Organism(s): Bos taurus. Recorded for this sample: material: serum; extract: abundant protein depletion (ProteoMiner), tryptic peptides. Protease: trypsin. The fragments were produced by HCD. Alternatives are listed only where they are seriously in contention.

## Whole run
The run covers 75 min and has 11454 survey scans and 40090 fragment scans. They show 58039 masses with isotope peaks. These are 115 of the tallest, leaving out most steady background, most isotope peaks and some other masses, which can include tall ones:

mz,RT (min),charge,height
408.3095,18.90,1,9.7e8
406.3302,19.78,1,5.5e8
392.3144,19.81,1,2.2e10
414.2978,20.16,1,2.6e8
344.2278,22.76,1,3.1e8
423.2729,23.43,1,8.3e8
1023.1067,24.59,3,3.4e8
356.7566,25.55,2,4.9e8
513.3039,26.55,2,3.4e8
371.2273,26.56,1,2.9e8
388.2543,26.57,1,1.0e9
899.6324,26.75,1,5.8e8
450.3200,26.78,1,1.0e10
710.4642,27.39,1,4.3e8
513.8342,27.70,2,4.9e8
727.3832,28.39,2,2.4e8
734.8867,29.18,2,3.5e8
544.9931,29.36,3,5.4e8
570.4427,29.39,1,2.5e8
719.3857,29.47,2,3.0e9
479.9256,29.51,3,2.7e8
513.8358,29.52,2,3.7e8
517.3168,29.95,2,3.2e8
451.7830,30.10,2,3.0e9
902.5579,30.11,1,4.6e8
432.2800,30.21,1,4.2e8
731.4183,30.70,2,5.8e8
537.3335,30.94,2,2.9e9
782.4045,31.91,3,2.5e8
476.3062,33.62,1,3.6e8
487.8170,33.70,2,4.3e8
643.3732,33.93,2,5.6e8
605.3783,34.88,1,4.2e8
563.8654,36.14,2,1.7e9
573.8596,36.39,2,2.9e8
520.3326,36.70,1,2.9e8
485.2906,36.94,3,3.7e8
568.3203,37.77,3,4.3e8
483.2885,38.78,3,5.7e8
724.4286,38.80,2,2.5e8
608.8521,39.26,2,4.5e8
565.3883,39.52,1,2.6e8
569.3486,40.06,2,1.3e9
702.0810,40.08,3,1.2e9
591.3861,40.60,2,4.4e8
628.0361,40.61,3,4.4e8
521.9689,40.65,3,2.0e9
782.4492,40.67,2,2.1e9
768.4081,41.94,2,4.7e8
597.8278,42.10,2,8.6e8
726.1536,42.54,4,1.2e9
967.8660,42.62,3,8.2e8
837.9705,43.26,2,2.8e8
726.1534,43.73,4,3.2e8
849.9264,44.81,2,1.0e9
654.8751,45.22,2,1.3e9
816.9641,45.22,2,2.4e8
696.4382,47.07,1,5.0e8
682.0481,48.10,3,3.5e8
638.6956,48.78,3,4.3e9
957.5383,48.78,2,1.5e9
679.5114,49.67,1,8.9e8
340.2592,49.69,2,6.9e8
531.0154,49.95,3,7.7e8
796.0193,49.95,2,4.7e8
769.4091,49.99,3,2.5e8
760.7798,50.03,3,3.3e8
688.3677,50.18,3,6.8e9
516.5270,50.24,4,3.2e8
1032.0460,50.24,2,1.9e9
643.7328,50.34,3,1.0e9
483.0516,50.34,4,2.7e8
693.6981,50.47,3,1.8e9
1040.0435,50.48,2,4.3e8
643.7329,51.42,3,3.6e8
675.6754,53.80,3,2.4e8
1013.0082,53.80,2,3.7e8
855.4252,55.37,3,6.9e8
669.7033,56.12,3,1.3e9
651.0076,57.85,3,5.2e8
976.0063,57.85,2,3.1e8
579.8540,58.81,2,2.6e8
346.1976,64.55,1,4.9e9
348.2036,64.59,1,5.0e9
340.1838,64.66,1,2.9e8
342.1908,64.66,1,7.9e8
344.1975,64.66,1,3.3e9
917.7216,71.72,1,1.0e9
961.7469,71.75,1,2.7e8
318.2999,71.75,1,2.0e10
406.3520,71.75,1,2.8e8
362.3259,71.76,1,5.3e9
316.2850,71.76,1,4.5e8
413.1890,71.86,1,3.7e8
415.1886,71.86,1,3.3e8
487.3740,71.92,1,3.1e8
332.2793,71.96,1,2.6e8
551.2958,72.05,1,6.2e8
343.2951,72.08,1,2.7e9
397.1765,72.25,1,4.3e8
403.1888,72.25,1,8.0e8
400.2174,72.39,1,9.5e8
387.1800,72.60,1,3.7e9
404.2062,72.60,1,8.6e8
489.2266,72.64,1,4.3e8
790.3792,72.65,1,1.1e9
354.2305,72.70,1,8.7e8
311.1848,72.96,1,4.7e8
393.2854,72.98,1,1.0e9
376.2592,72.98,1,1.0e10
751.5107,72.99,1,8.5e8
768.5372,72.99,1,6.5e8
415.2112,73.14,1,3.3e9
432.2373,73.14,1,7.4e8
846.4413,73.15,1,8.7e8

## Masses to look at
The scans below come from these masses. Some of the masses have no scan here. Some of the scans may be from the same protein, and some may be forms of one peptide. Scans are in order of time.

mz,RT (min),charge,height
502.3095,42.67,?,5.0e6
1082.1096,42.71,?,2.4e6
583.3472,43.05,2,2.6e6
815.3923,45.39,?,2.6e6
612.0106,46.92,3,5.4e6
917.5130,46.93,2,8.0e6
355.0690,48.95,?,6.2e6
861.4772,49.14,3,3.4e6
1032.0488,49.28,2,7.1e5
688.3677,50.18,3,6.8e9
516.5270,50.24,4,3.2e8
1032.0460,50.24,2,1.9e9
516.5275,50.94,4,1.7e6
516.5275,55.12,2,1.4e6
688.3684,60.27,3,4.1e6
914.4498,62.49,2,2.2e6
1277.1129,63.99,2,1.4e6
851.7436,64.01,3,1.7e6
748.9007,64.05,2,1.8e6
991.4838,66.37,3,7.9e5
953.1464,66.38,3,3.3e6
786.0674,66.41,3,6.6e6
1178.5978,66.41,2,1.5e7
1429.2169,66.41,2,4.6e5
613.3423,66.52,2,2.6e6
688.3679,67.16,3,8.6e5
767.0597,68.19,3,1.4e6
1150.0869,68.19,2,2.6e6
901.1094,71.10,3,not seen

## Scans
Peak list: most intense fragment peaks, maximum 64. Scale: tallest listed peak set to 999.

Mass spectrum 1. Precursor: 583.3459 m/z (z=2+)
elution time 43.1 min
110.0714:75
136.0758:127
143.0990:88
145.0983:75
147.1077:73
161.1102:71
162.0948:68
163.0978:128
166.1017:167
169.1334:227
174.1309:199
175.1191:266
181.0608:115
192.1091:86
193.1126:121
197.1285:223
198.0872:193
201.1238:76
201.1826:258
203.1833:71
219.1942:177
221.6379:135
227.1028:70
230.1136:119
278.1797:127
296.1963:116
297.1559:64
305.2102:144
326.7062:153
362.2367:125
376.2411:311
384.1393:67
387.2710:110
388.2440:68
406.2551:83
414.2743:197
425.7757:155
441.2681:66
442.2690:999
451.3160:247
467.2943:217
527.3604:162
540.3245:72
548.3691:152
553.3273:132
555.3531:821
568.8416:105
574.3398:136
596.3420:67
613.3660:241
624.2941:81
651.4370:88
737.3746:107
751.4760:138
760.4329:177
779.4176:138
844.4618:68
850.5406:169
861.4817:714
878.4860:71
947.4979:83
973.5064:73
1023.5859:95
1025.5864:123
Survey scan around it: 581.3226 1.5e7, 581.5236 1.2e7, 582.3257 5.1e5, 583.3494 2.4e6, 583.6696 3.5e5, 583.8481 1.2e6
Peptide: (itraq8)-TFPEVLR, uncertain
Marked peaks:
175.1191  y1
387.2710  y3
613.3660  y5
760.4329  y6
406.2551  b1
553.3273  b2
779.4176  b4
878.4860  b5
596.3420  y5-NH3
574.3398  precursor-H2O++
305.2102  tag ion

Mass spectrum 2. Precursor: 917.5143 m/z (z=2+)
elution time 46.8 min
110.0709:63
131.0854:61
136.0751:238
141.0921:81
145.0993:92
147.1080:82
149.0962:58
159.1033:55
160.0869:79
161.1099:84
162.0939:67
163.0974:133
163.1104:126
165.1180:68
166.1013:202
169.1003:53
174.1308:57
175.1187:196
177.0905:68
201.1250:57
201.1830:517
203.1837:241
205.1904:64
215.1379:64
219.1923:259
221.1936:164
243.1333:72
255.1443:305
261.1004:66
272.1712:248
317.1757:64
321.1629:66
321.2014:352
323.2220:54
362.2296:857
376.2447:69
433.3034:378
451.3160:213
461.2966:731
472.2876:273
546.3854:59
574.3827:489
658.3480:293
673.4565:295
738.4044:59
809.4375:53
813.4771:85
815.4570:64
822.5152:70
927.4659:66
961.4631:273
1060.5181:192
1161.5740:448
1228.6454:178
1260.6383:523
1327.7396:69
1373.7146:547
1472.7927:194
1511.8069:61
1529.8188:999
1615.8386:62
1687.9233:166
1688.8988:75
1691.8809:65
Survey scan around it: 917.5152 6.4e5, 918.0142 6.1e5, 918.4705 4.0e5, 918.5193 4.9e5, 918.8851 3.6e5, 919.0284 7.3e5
Peptide: (itraq8)-LRVTVSSEGESLPR, secure
Marked peaks:
175.1187  y1
272.1712  y2
472.2876  y4
658.3480  y6
961.4631  y9
1060.5181  y10
1161.5740  y11
1260.6383  y12
673.4565  b3
255.1443  y2-NH3

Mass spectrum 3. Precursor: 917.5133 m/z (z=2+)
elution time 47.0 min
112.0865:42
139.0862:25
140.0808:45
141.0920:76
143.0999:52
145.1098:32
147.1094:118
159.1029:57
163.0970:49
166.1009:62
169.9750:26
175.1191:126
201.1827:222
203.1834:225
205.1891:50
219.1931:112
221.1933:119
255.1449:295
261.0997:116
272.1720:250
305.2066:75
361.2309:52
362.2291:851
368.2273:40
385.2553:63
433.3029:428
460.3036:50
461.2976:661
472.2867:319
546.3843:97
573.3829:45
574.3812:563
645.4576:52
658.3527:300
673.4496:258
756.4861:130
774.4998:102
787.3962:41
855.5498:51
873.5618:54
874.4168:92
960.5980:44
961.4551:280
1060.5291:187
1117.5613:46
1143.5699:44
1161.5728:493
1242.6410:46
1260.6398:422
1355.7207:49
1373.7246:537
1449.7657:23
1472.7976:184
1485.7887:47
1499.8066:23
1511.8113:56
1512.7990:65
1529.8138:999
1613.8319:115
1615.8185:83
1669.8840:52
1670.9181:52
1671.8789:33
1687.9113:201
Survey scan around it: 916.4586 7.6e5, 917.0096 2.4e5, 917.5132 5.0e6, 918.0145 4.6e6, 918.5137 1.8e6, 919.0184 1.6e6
Same precursor as scan 2 and at about the same time. The peaks in common include scan 2's y1, y2, y4, y6, y9, y10, y11 and y12.
Peptide: (itraq8)-LRVTVSSEGESLPR, secure
Marked peaks:
175.1191  y1
272.1720  y2
385.2553  y3
472.2867  y4
658.3527  y6
787.3962  y7
874.4168  y8
961.4551  y9
1060.5291  y10
1161.5728  y11
1260.6398  y12
774.4998  b4
960.5980  b6
1449.7657  b11
255.1449  y2-NH3
368.2273  y3-NH3
1143.5699  y11-H2O
1242.6410  y12-H2O
112.0865  R-NH3 immonium

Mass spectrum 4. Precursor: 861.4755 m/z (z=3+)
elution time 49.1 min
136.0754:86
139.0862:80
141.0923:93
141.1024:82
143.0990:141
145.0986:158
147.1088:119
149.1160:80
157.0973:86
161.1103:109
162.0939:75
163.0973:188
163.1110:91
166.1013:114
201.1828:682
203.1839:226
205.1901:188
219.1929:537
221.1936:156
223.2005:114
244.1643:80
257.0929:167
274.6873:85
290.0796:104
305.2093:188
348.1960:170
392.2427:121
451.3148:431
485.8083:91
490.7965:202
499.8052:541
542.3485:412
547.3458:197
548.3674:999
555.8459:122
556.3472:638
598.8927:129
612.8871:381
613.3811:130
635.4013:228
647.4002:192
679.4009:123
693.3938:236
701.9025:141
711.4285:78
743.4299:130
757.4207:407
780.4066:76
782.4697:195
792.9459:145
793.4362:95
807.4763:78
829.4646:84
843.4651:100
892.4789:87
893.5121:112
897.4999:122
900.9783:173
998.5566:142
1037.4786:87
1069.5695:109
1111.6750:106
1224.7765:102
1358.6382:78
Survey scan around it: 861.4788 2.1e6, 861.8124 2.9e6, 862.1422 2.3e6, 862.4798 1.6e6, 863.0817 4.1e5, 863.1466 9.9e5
Peptide: [+304.2054]-SK[+304.2054]SSLIC[+58.0055]QATDFSPK[+304.2054], probable
Marked peaks:
451.3148  y1
548.3674  y2
274.6873  y2++
635.4013  y3
782.4697  y4
897.4999  y5
998.5566  y6
1069.5695  y7
1358.6382  y9
392.2427  b1
499.8052  b4++
1111.6750  b5
556.3472  b5++
1224.7765  b6
612.8871  b6++
693.3938  b7++
757.4207  b8++
792.9459  b9++
843.4651  b10++
900.9783  b11++
490.7965  b4-H2O++
547.3458  b5-H2O++
892.4789  b11-NH3++
290.0796  int C[+58.0055]Q
305.2093  tag ion

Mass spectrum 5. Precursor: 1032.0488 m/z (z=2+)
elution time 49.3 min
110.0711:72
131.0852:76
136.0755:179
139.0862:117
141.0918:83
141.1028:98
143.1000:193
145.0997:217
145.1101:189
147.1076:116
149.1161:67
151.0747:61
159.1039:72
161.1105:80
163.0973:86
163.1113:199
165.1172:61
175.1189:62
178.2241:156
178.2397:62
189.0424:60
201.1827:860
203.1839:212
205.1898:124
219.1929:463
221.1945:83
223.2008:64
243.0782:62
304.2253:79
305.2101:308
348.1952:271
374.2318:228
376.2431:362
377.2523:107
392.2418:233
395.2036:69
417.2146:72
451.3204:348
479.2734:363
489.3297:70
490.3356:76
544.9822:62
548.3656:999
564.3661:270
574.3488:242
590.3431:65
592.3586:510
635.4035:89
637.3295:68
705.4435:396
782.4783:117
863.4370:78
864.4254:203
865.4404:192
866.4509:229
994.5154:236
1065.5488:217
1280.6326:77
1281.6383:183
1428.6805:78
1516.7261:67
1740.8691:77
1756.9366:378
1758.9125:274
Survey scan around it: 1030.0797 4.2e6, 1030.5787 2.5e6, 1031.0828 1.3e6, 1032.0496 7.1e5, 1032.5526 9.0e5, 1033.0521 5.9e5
Compared with scan 4, this peptide measures about 519.32 Da lighter. Shared peaks include scan 4's b1, y1, y2, y3 and y4. Moved by the same mass: that scan's b5 to 592.3586 (b3 here), b6 to 705.4435 (b4 here).
Peptide: [+304.2054]-SSLIC[+58.0055]QATDFSPK[+304.2054], probable
Marked peaks:
451.3204  y1
548.3656  y2
635.4035  y3
782.4783  y4
392.2418  b1
479.2734  b2
592.3586  b3
705.4435  b4
866.4509  b5
994.5154  b6
1065.5488  b7
1281.6383  b9
1428.6805  b10
574.3488  b3-H2O
564.3661  a3
305.2101  tag ion

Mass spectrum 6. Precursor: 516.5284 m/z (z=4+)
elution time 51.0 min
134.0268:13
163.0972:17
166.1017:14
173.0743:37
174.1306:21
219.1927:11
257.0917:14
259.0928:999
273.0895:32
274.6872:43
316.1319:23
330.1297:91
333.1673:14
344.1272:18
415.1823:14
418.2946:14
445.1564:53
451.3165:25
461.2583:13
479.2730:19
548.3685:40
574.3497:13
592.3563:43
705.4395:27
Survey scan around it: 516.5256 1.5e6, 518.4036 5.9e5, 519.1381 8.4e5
The same neutral mass as scan 5, at another charge, but 2 min later. Shared peaks include scan 5's b2, b3, b4, y1 and y2.
Peptide: [+304.2054]-SSLIC[+58.0055]QATDFSPK[+304.2054], probable
Marked peaks:
451.3165  y1
548.3685  y2
274.6872  y2++
479.2730  b2
592.3563  b3
705.4395  b4
461.2583  b2-H2O
574.3497  b3-H2O

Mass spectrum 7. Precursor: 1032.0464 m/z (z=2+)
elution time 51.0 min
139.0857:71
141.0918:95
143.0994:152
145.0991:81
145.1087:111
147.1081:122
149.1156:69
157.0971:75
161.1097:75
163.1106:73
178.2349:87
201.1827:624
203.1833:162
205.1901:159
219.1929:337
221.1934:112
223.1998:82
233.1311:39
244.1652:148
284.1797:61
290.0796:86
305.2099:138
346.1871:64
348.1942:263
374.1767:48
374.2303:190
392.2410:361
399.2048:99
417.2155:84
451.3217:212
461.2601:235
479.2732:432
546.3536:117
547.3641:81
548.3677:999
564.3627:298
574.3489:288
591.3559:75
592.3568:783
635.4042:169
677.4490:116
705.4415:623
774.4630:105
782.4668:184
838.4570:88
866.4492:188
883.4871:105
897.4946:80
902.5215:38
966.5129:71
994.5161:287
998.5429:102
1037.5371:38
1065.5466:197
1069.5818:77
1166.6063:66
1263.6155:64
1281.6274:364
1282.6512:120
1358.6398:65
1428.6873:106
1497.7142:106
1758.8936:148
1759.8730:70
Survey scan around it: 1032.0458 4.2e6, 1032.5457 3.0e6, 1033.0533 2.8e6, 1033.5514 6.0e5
Same precursor as scan 5, but 2 min later. Shared peaks include scan 5's b6, b7, b9, b10, y1, y2, y3 and y4.
Peptide: [+304.2054]-SSLIC[+58.0055]QATDFSPK[+304.2054], probable
Marked peaks:
451.3217  y1
548.3677  y2
635.4042  y3
782.4668  y4
897.4946  y5
998.5429  y6
1069.5818  y7
1358.6398  y9
392.2410  b1
479.2732  b2
592.3568  b3
705.4415  b4
866.4492  b5
994.5161  b6
1065.5466  b7
1166.6063  b8
1281.6274  b9
1428.6873  b10
461.2601  b2-H2O
574.3489  b3-H2O
1263.6155  b9-H2O
1497.7142  b11-H2O
564.3627  a3
677.4490  a4
838.4570  a5
966.5129  a6
290.0796  int C[+58.0055]Q
305.2099  tag ion

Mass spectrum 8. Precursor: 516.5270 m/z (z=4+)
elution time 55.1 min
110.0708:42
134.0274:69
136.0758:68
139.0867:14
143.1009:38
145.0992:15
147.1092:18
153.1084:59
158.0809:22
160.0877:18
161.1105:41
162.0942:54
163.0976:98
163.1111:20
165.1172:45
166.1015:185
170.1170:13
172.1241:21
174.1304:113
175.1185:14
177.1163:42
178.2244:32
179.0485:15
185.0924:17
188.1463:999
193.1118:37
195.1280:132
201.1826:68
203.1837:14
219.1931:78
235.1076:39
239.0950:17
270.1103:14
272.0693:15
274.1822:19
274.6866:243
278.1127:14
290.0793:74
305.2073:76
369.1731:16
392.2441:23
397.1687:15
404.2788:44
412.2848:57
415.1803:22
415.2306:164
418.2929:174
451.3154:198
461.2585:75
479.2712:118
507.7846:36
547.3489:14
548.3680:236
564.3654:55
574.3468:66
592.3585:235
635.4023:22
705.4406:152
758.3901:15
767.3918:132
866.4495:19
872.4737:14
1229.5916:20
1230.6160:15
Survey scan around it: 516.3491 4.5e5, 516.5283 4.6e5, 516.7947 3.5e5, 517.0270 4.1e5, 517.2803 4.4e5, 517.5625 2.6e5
The same neutral mass as scan 7, at another charge, but 4 min later. The peaks in common include scan 7's b1, b2, b3, b4, b5, y1, y2 and y3.
Peptide: [+304.2054]-SSLIC[+58.0055]QATDFSPK[+304.2054], probable
Marked peaks:
451.3154  y1
548.3680  y2
274.6866  y2++
635.4023  y3
392.2441  b1
479.2712  b2
592.3585  b3
705.4406  b4
866.4495  b5
461.2585  b2-H2O
574.3468  b3-H2O
564.3654  a3

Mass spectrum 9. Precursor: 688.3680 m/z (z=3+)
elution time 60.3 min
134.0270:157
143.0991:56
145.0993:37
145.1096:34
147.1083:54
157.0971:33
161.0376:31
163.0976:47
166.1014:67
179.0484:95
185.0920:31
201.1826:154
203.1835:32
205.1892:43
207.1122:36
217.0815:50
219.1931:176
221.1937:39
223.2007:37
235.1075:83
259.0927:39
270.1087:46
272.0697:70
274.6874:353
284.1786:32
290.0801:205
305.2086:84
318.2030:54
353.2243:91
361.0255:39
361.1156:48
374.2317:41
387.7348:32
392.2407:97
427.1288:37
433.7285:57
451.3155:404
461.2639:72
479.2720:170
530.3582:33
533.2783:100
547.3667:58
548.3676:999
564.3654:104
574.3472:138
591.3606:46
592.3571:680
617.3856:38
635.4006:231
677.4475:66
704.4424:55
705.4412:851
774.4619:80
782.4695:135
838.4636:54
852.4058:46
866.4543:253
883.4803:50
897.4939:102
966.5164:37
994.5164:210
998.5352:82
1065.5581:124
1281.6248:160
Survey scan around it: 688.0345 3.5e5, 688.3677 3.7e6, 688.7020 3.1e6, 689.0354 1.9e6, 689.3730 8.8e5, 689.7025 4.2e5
The same neutral mass as scan 5, at another charge, but 11 min later. Recurring here: that scan's b5, b6, b7, b9, y1, y2, y3 and y4.
Peptide: [+304.2054]-SSLIC[+58.0055]QATDFSPK[+304.2054], probable
Marked peaks:
451.3155  y1
548.3676  y2
274.6874  y2++
635.4006  y3
318.2030  y3++
782.4695  y4
897.4939  y5
998.5352  y6
392.2407  b1
479.2720  b2
592.3571  b3
705.4412  b4
866.4543  b5
994.5164  b6
1065.5581  b7
1281.6248  b9
530.3582  y2-H2O
617.3856  y3-H2O
461.2639  b2-H2O
574.3472  b3-H2O
564.3654  a3
677.4475  a4
838.4636  a5
966.5164  a6
157.0971  int SP-CO
185.0920  int SP
207.1122  int FS-CO
217.0815  int TD
235.1075  int FS
290.0801  int C[+58.0055]Q
361.1156  int C[+58.0055]QA
305.2086  tag ion

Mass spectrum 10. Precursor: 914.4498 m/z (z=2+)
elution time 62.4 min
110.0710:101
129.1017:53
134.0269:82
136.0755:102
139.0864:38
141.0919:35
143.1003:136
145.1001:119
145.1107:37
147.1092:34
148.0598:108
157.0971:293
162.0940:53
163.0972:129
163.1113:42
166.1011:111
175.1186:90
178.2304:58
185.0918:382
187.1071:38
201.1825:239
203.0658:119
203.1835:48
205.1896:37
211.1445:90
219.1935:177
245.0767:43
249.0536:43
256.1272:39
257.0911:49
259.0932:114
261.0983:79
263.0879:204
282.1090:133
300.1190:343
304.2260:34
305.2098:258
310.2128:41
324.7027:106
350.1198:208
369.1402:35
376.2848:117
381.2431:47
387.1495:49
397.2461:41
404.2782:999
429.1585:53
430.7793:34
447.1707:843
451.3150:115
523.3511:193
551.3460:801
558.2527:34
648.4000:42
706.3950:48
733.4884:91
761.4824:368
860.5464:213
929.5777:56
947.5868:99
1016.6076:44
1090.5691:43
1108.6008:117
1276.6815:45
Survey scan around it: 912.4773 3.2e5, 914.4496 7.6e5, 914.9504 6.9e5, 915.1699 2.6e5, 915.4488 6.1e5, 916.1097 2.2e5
Peptide: [+304.2054]-VFPLVSC[+58.0055]VSSPSDE, probable
Marked peaks:
148.0598  y1
263.0879  y2
350.1198  y3
447.1707  y4
404.2782  b1
551.3460  b2
648.4000  b3
761.4824  b4
860.5464  b5
947.5868  b6
1108.6008  b7
245.0767  y2-H2O
429.1585  y4-H2O
929.5777  b6-H2O
1090.5691  b7-H2O
1276.6815  b9-H2O
376.2848  a1
523.3511  a2
733.4884  a4
157.0971  int SP-CO
185.0918  int SP
187.1071  int VS
203.0658  int SD
211.1445  int PL
249.0536  int SC[+58.0055]
282.1090  int PSD-H2O
300.1190  int PSD
310.2128  int PLV
387.1495  int SPSD
397.2461  int PLVS
305.2098  tag ion

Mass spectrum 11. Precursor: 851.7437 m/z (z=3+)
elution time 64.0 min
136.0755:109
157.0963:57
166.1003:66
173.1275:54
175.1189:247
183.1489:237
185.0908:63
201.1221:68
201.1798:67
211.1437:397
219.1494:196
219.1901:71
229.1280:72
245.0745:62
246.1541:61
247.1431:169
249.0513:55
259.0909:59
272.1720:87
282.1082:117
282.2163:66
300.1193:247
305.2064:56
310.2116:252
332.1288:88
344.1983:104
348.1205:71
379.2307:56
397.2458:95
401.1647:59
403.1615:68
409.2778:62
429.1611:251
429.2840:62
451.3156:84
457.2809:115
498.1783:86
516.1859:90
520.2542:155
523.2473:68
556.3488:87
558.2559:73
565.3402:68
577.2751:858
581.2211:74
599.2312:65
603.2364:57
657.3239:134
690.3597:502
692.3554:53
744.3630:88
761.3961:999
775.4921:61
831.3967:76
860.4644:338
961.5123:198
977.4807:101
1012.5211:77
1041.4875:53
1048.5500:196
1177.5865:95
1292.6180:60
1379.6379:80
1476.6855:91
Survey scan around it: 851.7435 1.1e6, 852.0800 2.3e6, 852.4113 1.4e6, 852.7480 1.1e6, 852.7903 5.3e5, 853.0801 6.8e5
Peptide: VFPLVSC[+58.0055]VSSPSDESTVALGC[+58.0055]LAR, probable
Marked peaks:
175.1189  y1
246.1541  y2
520.2542  y4
577.2751  y5
690.3597  y6
761.3961  y7
860.4644  y8
961.5123  y9
1048.5500  y10
1177.5865  y11
1292.6180  y12
1379.6379  y13
1476.6855  y14
247.1431  b2
344.1983  b3
457.2809  b4
556.3488  b5
229.1280  y2-NH3
744.3630  y7-NH3
219.1494  a2
429.2840  a4
157.0963  int SP-CO
173.1275  int TV-CO
183.1489  int PL-CO
185.0908  int SP
201.1221  int TV
211.1437  int PL
245.0745  int DE
249.0513  int SC[+58.0055]
282.1082  int PSD-H2O
300.1193  int PSD
310.2116  int PLV
332.1288  int LGC[+58.0055]
348.1205  int VSC[+58.0055]
397.2458  int PLVS
403.1615  int ALGC[+58.0055]
429.1611  int PSDE
558.2559  int PLVSC[+58.0055]
657.3239  int PLVSC[+58.0055]V

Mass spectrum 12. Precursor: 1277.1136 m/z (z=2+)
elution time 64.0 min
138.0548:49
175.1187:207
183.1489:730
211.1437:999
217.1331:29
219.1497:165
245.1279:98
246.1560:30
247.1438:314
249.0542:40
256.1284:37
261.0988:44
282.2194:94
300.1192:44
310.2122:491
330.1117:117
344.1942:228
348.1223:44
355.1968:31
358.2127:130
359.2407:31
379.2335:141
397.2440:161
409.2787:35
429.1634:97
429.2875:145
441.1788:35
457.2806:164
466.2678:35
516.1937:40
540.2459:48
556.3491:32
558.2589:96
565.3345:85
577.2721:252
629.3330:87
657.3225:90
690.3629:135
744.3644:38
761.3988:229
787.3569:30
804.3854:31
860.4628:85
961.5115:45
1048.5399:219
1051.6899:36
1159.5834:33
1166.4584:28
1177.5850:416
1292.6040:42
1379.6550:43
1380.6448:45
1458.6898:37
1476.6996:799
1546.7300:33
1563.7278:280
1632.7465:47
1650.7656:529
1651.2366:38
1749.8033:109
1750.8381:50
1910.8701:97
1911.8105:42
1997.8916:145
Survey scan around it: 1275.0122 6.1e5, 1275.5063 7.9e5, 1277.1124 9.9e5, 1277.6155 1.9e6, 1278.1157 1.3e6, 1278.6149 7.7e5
Same neutral mass as scan 11, at another charge and at about the same time. Shared peaks include that scan's y7, y8, y9, y10, y11, y12, y13 and y14.
Peptide: VFPLVSC[+58.0055]VSSPSDESTVALGC[+58.0055]LAR, probable
Marked peaks:
175.1187  y1
246.1560  y2
359.2407  y3
577.2721  y5
690.3629  y6
761.3988  y7
860.4628  y8
961.5115  y9
1048.5399  y10
1177.5850  y11
1292.6040  y12
1379.6550  y13
1476.6996  y14
1563.7278  y15
1650.7656  y16
1749.8033  y17
1910.8701  y18
1997.8916  y19
247.1438  b2
344.1942  b3
457.2806  b4
556.3491  b5
804.3854  b7
744.3644  y7-NH3
1159.5834  y11-H2O
1458.6898  y14-H2O
1546.7300  y15-NH3
1632.7465  y16-H2O
219.1497  a2
429.2875  a4
183.1489  int PL-CO
211.1437  int PL
217.1331  int FP-CO
245.1279  int FP
249.0542  int SC[+58.0055]
300.1192  int PSD
310.2122  int PLV
330.1117  int VSC[+58.0055]-H2O
348.1223  int VSC[+58.0055]
358.2127  int FPL
397.2440  int PLVS
429.1634  int PSDE
516.1937  int PSDES
558.2589  int PLVSC[+58.0055]
657.3225  int PLVSC[+58.0055]V

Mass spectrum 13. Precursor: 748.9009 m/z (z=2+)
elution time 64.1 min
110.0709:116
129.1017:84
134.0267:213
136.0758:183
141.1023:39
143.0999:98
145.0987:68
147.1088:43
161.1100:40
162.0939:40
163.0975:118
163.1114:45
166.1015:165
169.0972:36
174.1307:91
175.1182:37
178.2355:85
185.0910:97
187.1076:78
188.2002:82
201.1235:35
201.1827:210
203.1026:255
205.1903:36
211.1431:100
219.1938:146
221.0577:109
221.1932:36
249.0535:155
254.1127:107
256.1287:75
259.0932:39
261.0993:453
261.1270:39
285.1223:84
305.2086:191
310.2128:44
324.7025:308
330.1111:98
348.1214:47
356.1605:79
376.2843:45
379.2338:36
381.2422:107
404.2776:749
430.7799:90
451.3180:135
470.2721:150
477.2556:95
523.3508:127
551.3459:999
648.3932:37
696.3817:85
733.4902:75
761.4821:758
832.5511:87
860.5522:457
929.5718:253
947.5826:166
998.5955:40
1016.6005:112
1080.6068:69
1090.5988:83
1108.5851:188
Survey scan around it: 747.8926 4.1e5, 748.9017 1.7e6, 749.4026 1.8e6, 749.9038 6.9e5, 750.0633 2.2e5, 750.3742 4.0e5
Against scan 10, the neutral mass is about 331.10 Da lighter. Shared peaks include that scan's b1, b2, b3, b4, b5, b6 and b7.
Peptide: [+304.2054]-VFPLVSC[+58.0055]VSSP, probable
Marked peaks:
203.1026  y2
404.2776  b1
551.3459  b2
648.3932  b3
761.4821  b4
860.5522  b5
947.5826  b6
1108.5851  b7
185.0910  y2-H2O
929.5718  b6-H2O
1090.5988  b7-H2O
376.2843  a1
523.3508  a2
733.4902  a4
832.5511  a5
1080.6068  a7
169.0972  int VS-H2O
187.1076  int VS
211.1431  int PL
221.0577  int SC[+58.0055]-CO
249.0535  int SC[+58.0055]
310.2128  int PLV
330.1111  int VSC[+58.0055]-H2O
348.1214  int VSC[+58.0055]
305.2086  tag ion

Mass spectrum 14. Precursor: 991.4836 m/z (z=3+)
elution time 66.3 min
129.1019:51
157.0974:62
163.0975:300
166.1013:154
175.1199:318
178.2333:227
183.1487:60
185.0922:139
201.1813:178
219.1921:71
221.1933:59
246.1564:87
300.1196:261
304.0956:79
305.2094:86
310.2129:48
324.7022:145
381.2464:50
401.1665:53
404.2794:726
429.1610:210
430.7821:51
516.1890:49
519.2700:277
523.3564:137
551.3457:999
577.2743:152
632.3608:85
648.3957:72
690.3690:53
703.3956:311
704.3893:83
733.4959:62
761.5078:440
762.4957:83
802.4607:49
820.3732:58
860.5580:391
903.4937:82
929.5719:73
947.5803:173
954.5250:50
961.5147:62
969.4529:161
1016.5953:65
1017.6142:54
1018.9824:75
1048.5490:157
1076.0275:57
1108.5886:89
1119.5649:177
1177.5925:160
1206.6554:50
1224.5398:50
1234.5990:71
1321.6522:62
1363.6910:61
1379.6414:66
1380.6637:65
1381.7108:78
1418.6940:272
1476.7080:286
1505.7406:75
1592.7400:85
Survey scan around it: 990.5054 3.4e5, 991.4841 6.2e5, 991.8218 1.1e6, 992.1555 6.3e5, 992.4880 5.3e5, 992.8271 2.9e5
Relative to scan 10, this peptide measures about 1144.54 Da heavier. The peaks in common include scan 10's b1, b2, b3, b5, b6 and b7.
Peptide: [+304.2054]-VFPLVSC[+58.0055]VSSPSDESTVALGC[+58.0055]LARD, favoured
Marked peaks:
404.2794  b1
551.3457  b2
648.3957  b3
860.5580  b5
947.5803  b6
1108.5886  b7
1381.7108  b10
929.5719  b6-H2O
1363.6910  b10-H2O
523.3564  a2
300.1196  int PSD
310.2129  int PLV
429.1610  int PSDE
516.1890  int PSDES
305.2094  tag ion

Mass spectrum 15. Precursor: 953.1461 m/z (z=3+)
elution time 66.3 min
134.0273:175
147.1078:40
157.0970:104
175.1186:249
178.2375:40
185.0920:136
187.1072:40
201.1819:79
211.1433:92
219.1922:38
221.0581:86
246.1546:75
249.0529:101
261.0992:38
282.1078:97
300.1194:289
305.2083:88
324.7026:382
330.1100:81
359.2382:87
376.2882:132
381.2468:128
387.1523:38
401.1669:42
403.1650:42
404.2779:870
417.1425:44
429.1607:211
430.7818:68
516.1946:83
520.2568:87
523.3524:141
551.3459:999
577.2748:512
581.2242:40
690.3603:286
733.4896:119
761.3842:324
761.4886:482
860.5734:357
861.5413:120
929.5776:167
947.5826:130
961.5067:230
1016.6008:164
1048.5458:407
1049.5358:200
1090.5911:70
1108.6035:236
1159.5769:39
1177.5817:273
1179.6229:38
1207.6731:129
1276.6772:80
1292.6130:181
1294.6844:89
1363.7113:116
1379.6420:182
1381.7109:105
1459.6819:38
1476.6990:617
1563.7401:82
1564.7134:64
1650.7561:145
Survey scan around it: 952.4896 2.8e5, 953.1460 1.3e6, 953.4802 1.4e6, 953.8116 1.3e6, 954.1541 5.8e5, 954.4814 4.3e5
Relative to scan 12, this peptide measures about 304.20 Da heavier. Shared peaks include scan 12's y9, y10, y11, y12, y13, y14, y15 and y16. Shifted by that mass: scan 12's b2 to 551.3459, b4 to 761.4886, b7 to 1108.6035.
Peptide: [+304.2054]-VFPLVSC[+58.0055]VSSPSDESTVALGC[+58.0055]LAR, probable
Marked peaks:
175.1186  y1
246.1546  y2
359.2382  y3
520.2568  y4
577.2748  y5
690.3603  y6
761.3842  y7
961.5067  y9
1048.5458  y10
1177.5817  y11
1292.6130  y12
1379.6420  y13
1476.6990  y14
1563.7401  y15
1650.7561  y16
404.2779  b1
551.3459  b2
761.4886  b4
947.5826  b6
1108.6035  b7
1207.6731  b8
1294.6844  b9
1381.7109  b10
1159.5769  y11-H2O
1459.6819  y14-NH3
929.5776  b6-H2O
1090.5911  b7-H2O
1276.6772  b9-H2O
1363.7113  b10-H2O
376.2882  a1
523.3524  a2
733.4896  a4
157.0970  int SP-CO
185.0920  int SP
187.1072  int VS
211.1433  int PL
221.0581  int SC[+58.0055]-CO
249.0529  int SC[+58.0055]
282.1078  int PSD-H2O
300.1194  int PSD
387.1523  int SPSD
403.1650  int ALGC[+58.0055]
429.1607  int PSDE
516.1946  int PSDES

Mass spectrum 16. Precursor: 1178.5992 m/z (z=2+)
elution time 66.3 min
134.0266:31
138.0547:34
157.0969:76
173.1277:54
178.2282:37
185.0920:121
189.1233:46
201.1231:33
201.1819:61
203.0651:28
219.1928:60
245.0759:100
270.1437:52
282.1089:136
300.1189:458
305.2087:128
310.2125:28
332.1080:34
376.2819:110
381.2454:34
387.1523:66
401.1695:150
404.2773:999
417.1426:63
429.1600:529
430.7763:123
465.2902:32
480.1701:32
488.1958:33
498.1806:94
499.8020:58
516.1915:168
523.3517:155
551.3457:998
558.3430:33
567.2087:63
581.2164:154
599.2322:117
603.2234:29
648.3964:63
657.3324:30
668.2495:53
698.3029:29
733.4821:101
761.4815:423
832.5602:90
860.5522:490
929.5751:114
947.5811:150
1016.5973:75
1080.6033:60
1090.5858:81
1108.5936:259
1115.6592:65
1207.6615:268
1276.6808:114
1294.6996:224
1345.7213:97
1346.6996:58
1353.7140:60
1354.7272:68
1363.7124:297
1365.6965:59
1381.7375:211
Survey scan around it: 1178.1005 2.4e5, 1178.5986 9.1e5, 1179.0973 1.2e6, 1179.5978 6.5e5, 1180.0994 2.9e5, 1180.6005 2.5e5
Relative to scan 15, the neutral mass is about 501.23 Da lighter. The two peak together, so the shorter may have broken off the longer in the ion source. The peaks in common include that scan's b1, b2, b4, b6, b7, b8, b9 and b10. Shifted by that mass: scan 15's y6 to 189.1233 (y2 here).
Peptide: [+304.2054]-VFPLVSC[+58.0055]VSSPSDESTVALG, probable
Marked peaks:
189.1233  y2
404.2773  b1
551.3457  b2
648.3964  b3
761.4815  b4
860.5522  b5
947.5811  b6
1108.5936  b7
1207.6615  b8
1294.6996  b9
1381.7375  b10
929.5751  b6-H2O
1090.5858  b7-H2O
1276.6808  b9-H2O
1363.7124  b10-H2O
376.2819  a1
523.3517  a2
733.4821  a4
832.5602  a5
1080.6033  a7
157.0969  int SP-CO
173.1277  int TV-CO
185.0920  int SP
201.1231  int TV
203.0651  int SD
245.0759  int DE
282.1089  int PSD-H2O
300.1189  int PSD
310.2125  int PLV
332.1080  int SDE
429.1600  int PSDE
516.1915  int PSDES
305.2087  tag ion

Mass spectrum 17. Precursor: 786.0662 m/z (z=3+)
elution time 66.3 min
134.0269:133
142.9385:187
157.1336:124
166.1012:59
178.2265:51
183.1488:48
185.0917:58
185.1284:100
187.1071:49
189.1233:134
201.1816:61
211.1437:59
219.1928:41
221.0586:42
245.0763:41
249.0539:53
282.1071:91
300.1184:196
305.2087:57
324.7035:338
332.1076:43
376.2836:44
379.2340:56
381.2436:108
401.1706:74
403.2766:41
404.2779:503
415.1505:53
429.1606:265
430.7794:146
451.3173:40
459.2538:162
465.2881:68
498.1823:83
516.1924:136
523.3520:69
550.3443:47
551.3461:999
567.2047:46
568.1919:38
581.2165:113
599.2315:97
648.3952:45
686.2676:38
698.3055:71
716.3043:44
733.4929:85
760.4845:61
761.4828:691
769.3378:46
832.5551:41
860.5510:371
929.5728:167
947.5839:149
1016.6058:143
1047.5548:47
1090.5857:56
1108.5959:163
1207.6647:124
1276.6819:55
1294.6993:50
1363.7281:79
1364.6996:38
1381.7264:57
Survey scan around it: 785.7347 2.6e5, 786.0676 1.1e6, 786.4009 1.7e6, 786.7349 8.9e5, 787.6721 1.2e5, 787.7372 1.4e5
Same neutral mass as scan 16, in a different charge state and at about the same time. Shared peaks include scan 16's b4, b5, b6, b7, b8, b9, b10 and y2.
Peptide: [+304.2054]-VFPLVSC[+58.0055]VSSPSDESTVALG, probable
Marked peaks:
189.1233  y2
404.2779  b1
551.3461  b2
648.3952  b3
761.4828  b4
860.5510  b5
947.5839  b6
1108.5959  b7
1207.6647  b8
1294.6993  b9
1381.7264  b10
929.5728  b6-H2O
1090.5857  b7-H2O
1276.6819  b9-H2O
1363.7281  b10-H2O
376.2836  a1
523.3520  a2
733.4929  a4
832.5551  a5
157.1336  int AL-CO
183.1488  int PL-CO
185.0917  int SP
185.1284  int AL
187.1071  int VS
211.1437  int PL
221.0586  int SC[+58.0055]-CO
245.0763  int DE
249.0539  int SC[+58.0055]
282.1071  int PSD-H2O
300.1184  int PSD
332.1076  int SDE
429.1606  int PSDE
516.1924  int PSDES
305.2087  tag ion

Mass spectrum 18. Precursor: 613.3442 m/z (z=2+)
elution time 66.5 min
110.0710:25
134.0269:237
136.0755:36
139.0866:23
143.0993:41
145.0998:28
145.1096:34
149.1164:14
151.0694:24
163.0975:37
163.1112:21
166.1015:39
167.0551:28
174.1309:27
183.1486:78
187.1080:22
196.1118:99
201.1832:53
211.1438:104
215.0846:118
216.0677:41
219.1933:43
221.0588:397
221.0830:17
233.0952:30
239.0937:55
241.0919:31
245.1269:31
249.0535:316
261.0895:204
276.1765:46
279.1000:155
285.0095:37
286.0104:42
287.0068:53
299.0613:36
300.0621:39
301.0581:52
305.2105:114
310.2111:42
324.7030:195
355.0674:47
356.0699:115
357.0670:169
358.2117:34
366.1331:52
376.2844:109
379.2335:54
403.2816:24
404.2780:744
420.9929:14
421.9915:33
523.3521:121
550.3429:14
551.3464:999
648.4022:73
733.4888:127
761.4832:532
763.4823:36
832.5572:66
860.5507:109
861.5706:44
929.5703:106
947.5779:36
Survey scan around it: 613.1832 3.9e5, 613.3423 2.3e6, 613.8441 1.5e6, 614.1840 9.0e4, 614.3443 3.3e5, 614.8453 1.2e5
Compared with scan 13, the neutral mass is about 271.11 Da lighter. Shared peaks include that scan's b1, b2, b3, b4, b5 and b6.
Peptide: [+304.2054]-VFPLVSC[+58.0055]V, favoured
Marked peaks:
279.1000  y2
366.1331  y3
404.2780  b1
551.3464  b2
648.4022  b3
761.4832  b4
860.5507  b5
947.5779  b6
261.0895  y2-H2O
929.5703  b6-H2O
376.2844  a1
523.3521  a2
733.4888  a4
832.5572  a5
183.1486  int PL-CO
187.1080  int VS
211.1438  int PL
221.0588  int SC[+58.0055]-CO
245.1269  int FP
249.0535  int SC[+58.0055]
310.2111  int PLV
358.2117  int FPL
305.2105  tag ion

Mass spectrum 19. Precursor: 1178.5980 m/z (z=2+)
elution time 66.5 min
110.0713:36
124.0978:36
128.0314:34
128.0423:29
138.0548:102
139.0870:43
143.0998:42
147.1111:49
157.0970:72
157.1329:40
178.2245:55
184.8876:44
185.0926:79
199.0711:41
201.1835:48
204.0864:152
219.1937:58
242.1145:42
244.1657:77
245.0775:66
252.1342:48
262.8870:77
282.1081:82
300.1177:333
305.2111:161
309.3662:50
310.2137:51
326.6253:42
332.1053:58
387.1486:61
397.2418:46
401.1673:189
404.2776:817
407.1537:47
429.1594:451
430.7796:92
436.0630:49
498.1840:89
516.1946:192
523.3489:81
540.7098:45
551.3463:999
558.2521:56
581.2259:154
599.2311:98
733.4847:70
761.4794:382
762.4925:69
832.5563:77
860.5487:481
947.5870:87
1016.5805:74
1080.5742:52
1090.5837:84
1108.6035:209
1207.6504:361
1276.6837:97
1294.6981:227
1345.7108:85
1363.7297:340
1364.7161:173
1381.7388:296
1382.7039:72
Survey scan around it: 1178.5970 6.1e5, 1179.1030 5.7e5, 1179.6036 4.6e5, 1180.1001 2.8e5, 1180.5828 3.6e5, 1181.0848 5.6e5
The same precursor as scan 16 and at about the same time. Shared peaks include scan 16's b2, b4, b5, b6, b7, b8, b9 and b10.
Peptide: [+304.2054]-VFPLVSC[+58.0055]VSSPSDESTVALG, probable
Marked peaks:
404.2776  b1
551.3463  b2
761.4794  b4
860.5487  b5
947.5870  b6
1108.6035  b7
1207.6504  b8
1294.6981  b9
1381.7388  b10
1090.5837  b7-H2O
1276.6837  b9-H2O
1363.7297  b10-H2O
523.3489  a2
733.4847  a4
832.5563  a5
157.0970  int SP-CO
185.0926  int SP
245.0775  int DE
282.1081  int PSD-H2O
300.1177  int PSD
332.1053  int SDE
387.1486  int SPSD
397.2418  int PLVS
429.1594  int PSDE
516.1946  int PSDES
558.2521  int PLVSC[+58.0055]
305.2111  tag ion

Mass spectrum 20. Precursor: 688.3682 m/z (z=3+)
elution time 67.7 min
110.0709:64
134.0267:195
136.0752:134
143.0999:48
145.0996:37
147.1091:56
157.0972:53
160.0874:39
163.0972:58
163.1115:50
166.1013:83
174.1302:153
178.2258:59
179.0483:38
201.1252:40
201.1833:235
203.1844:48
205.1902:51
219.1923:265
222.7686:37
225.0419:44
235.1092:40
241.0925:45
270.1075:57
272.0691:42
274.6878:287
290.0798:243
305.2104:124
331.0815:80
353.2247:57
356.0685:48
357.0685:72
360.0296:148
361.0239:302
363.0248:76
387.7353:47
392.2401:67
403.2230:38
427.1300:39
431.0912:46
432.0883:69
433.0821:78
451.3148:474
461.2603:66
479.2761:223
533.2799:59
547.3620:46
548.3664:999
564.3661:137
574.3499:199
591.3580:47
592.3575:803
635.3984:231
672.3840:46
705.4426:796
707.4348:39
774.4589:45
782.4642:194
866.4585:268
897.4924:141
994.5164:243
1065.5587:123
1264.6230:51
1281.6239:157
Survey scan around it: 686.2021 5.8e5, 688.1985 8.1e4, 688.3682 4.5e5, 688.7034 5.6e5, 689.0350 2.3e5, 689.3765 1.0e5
Same neutral mass as scan 5, in a different charge state, but 18 min later. Shared peaks include scan 5's b5, b6, b7, b9, y1, y2, y3 and y4.
Peptide: [+304.2054]-SSLIC[+58.0055]QATDFSPK[+304.2054], probable
Marked peaks:
451.3148  y1
548.3664  y2
274.6878  y2++
635.3984  y3
782.4642  y4
897.4924  y5
392.2401  b1
479.2761  b2
592.3575  b3
705.4426  b4
866.4585  b5
994.5164  b6
1065.5587  b7
1281.6239  b9
461.2603  b2-H2O
574.3499  b3-H2O
564.3661  a3
290.0798  int C[+58.0055]Q
305.2104  tag ion

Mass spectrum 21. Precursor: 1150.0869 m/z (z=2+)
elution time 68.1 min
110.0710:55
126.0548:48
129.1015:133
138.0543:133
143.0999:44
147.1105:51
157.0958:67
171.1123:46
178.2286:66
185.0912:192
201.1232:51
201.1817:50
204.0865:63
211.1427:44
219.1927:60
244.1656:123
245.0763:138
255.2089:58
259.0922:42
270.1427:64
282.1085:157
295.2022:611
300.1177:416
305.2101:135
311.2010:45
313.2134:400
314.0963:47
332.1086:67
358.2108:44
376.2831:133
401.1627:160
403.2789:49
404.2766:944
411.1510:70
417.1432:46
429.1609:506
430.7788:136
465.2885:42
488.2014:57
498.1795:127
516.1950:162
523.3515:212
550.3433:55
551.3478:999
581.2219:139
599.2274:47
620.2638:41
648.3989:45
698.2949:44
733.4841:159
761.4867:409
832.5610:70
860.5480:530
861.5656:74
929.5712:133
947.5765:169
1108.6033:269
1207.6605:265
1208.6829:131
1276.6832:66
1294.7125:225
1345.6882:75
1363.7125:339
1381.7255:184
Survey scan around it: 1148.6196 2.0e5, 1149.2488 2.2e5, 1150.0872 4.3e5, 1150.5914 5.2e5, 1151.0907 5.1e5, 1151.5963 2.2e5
Compared with scan 17, the neutral mass is about 57.02 Da lighter. Shared peaks include that scan's b3, b4, b5, b6, b7, b8, b9 and b10.
Peptide: [+304.2054]-VFPLVSC[+58.0055]VSSPSDESTVAL, probable
Marked peaks:
404.2766  b1
551.3478  b2
648.3989  b3
761.4867  b4
860.5480  b5
947.5765  b6
1108.6033  b7
1207.6605  b8
1294.7125  b9
1381.7255  b10
929.5712  b6-H2O
1276.6832  b9-H2O
1363.7125  b10-H2O
376.2831  a1
523.3515  a2
733.4841  a4
832.5610  a5
157.0958  int SP-CO
171.1123  int VA
185.0912  int SP
201.1232  int TV
211.1427  int PL
245.0763  int DE
282.1085  int PSD-H2O
300.1177  int PSD
314.0963  int SDE-H2O
332.1086  int SDE
358.2108  int FPL
429.1609  int PSDE
305.2101  tag ion

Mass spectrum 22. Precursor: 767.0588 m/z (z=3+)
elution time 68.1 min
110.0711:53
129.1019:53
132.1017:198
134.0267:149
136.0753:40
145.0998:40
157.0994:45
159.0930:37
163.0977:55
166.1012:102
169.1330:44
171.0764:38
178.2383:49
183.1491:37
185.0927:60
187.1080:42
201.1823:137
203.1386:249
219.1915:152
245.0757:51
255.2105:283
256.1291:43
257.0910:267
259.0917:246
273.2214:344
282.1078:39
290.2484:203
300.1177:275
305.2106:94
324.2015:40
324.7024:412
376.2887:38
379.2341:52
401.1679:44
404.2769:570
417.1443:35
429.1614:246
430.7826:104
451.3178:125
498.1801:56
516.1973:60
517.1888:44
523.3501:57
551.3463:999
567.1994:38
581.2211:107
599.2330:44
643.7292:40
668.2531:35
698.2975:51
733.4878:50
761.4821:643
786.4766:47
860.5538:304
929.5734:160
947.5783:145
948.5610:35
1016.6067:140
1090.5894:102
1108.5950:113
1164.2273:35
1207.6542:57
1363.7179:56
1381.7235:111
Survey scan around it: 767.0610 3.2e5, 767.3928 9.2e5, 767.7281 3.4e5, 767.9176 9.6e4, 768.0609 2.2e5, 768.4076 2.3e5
Same neutral mass as scan 21, in a different charge state and at about the same time. Recurring here: that scan's b1, b2, b4, b5, b6, b7, b8 and b10.
Peptide: [+304.2054]-VFPLVSC[+58.0055]VSSPSDESTVAL, probable
Marked peaks:
132.1017  y1
203.1386  y2
404.2769  b1
551.3463  b2
761.4821  b4
860.5538  b5
947.5783  b6
1108.5950  b7
1207.6542  b8
1381.7235  b10
929.5734  b6-H2O
1090.5894  b7-H2O
1363.7179  b10-H2O
376.2887  a1
523.3501  a2
733.4878  a4
185.0927  int SP
187.1080  int VS
245.0757  int DE
282.1078  int PSD-H2O
300.1177  int PSD
429.1614  int PSDE
305.2106  tag ion

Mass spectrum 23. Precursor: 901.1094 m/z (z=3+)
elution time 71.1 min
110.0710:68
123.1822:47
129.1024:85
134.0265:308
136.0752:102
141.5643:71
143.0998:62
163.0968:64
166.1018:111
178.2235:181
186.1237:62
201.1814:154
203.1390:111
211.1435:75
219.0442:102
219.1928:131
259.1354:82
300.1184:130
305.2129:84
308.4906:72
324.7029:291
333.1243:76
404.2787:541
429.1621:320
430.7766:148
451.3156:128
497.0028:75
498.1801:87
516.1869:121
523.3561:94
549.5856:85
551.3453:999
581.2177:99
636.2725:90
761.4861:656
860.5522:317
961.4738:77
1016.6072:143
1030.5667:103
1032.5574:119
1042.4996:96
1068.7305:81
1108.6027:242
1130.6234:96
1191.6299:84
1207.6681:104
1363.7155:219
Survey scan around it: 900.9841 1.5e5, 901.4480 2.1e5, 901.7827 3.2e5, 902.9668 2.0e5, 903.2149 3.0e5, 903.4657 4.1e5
Against scan 15, the neutral mass is about 156.11 Da lighter. The peaks in common include scan 15's b1, b2, b4, b7 and b8.
Peptide: [+304.2054]-VFPLVSC[+58.0055]VSSPSDESTVALGC[+58.0055]LA, probable
Marked peaks:
203.1390  y2
404.2787  b1
551.3453  b2
761.4861  b4
860.5522  b5
1108.6027  b7
1207.6681  b8
1363.7155  b10-H2O
523.3561  a2
211.1435  int PL
219.0442  int GC[+58.0055]
300.1184  int PSD
429.1621  int PSDE
305.2129  tag ion

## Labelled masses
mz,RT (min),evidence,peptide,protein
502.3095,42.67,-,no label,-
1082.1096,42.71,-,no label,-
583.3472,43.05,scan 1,(itraq8)-TFPEVLR (only a guess),"Ig mu chain C region (A0A3Q1M032), if the peptide is right"
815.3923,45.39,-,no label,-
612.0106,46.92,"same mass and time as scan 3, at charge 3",(itraq8)-LRVTVSSEGESLPR,a variant or close relative of Ig mu chain C region (A0A3Q1M032)
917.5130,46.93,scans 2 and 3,(itraq8)-LRVTVSSEGESLPR,a variant or close relative of Ig mu chain C region (A0A3Q1M032)
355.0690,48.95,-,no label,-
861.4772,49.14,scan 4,[+304.2054]-SK[+304.2054]SSLIC[+58.0055]QATDFSPK[+304.2054],Ig mu chain C region (A0A3Q1M032)
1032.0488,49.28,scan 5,[+304.2054]-SSLIC[+58.0055]QATDFSPK[+304.2054],Ig mu chain C region (A0A3Q1M032)
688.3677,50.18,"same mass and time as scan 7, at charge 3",[+304.2054]-SSLIC[+58.0055]QATDFSPK[+304.2054],Ig mu chain C region (A0A3Q1M032)
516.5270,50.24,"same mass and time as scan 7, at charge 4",[+304.2054]-SSLIC[+58.0055]QATDFSPK[+304.2054],Ig mu chain C region (A0A3Q1M032)
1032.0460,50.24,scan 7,[+304.2054]-SSLIC[+58.0055]QATDFSPK[+304.2054],Ig mu chain C region (A0A3Q1M032)
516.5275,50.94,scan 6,[+304.2054]-SSLIC[+58.0055]QATDFSPK[+304.2054],Ig mu chain C region (A0A3Q1M032)
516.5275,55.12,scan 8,[+304.2054]-SSLIC[+58.0055]QATDFSPK[+304.2054],Ig mu chain C region (A0A3Q1M032)
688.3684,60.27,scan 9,[+304.2054]-SSLIC[+58.0055]QATDFSPK[+304.2054],Ig mu chain C region (A0A3Q1M032)
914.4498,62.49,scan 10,[+304.2054]-VFPLVSC[+58.0055]VSSPSDE,Ig mu chain C region (A0A3Q1M032)
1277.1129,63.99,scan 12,VFPLVSC[+58.0055]VSSPSDESTVALGC[+58.0055]LAR,Ig mu chain C region (A0A3Q1M032)
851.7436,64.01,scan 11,VFPLVSC[+58.0055]VSSPSDESTVALGC[+58.0055]LAR,Ig mu chain C region (A0A3Q1M032)
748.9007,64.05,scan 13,[+304.2054]-VFPLVSC[+58.0055]VSSP,Ig mu chain C region (A0A3Q1M032)
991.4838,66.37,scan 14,[+304.2054]-VFPLVSC[+58.0055]VSSPSDESTVALGC[+58.0055]LARD (uncertain),"Ig mu chain C region (A0A3Q1M032), if the peptide is right"
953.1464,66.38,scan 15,[+304.2054]-VFPLVSC[+58.0055]VSSPSDESTVALGC[+58.0055]LAR,Ig mu chain C region (A0A3Q1M032)
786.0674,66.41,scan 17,[+304.2054]-VFPLVSC[+58.0055]VSSPSDESTVALG,Ig mu chain C region (A0A3Q1M032)
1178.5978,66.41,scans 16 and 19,[+304.2054]-VFPLVSC[+58.0055]VSSPSDESTVALG,Ig mu chain C region (A0A3Q1M032)
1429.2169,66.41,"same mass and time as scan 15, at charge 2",[+304.2054]-VFPLVSC[+58.0055]VSSPSDESTVALGC[+58.0055]LAR,Ig mu chain C region (A0A3Q1M032)
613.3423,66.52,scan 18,[+304.2054]-VFPLVSC[+58.0055]V (uncertain),"Ig mu chain C region (A0A3Q1M032), if the peptide is right"
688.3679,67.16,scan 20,[+304.2054]-SSLIC[+58.0055]QATDFSPK[+304.2054],Ig mu chain C region (A0A3Q1M032)
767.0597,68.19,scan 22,[+304.2054]-VFPLVSC[+58.0055]VSSPSDESTVAL,Ig mu chain C region (A0A3Q1M032)
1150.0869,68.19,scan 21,[+304.2054]-VFPLVSC[+58.0055]VSSPSDESTVAL,Ig mu chain C region (A0A3Q1M032)
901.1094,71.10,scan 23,[+304.2054]-VFPLVSC[+58.0055]VSSPSDESTVALGC[+58.0055]LA,Ig mu chain C region (A0A3Q1M032)

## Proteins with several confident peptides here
- Scans 2, 3, 4, 5, 6, 7, 8, 9, 10, 11, 12, 13, 15, 16, 17, 19, 20, 21, 22 and 23: 9 peptides of Ig mu chain C region (A0A3Q1M032, Bos taurus) or of its close relatives. Scans 1, 14 and 18 may belong here too.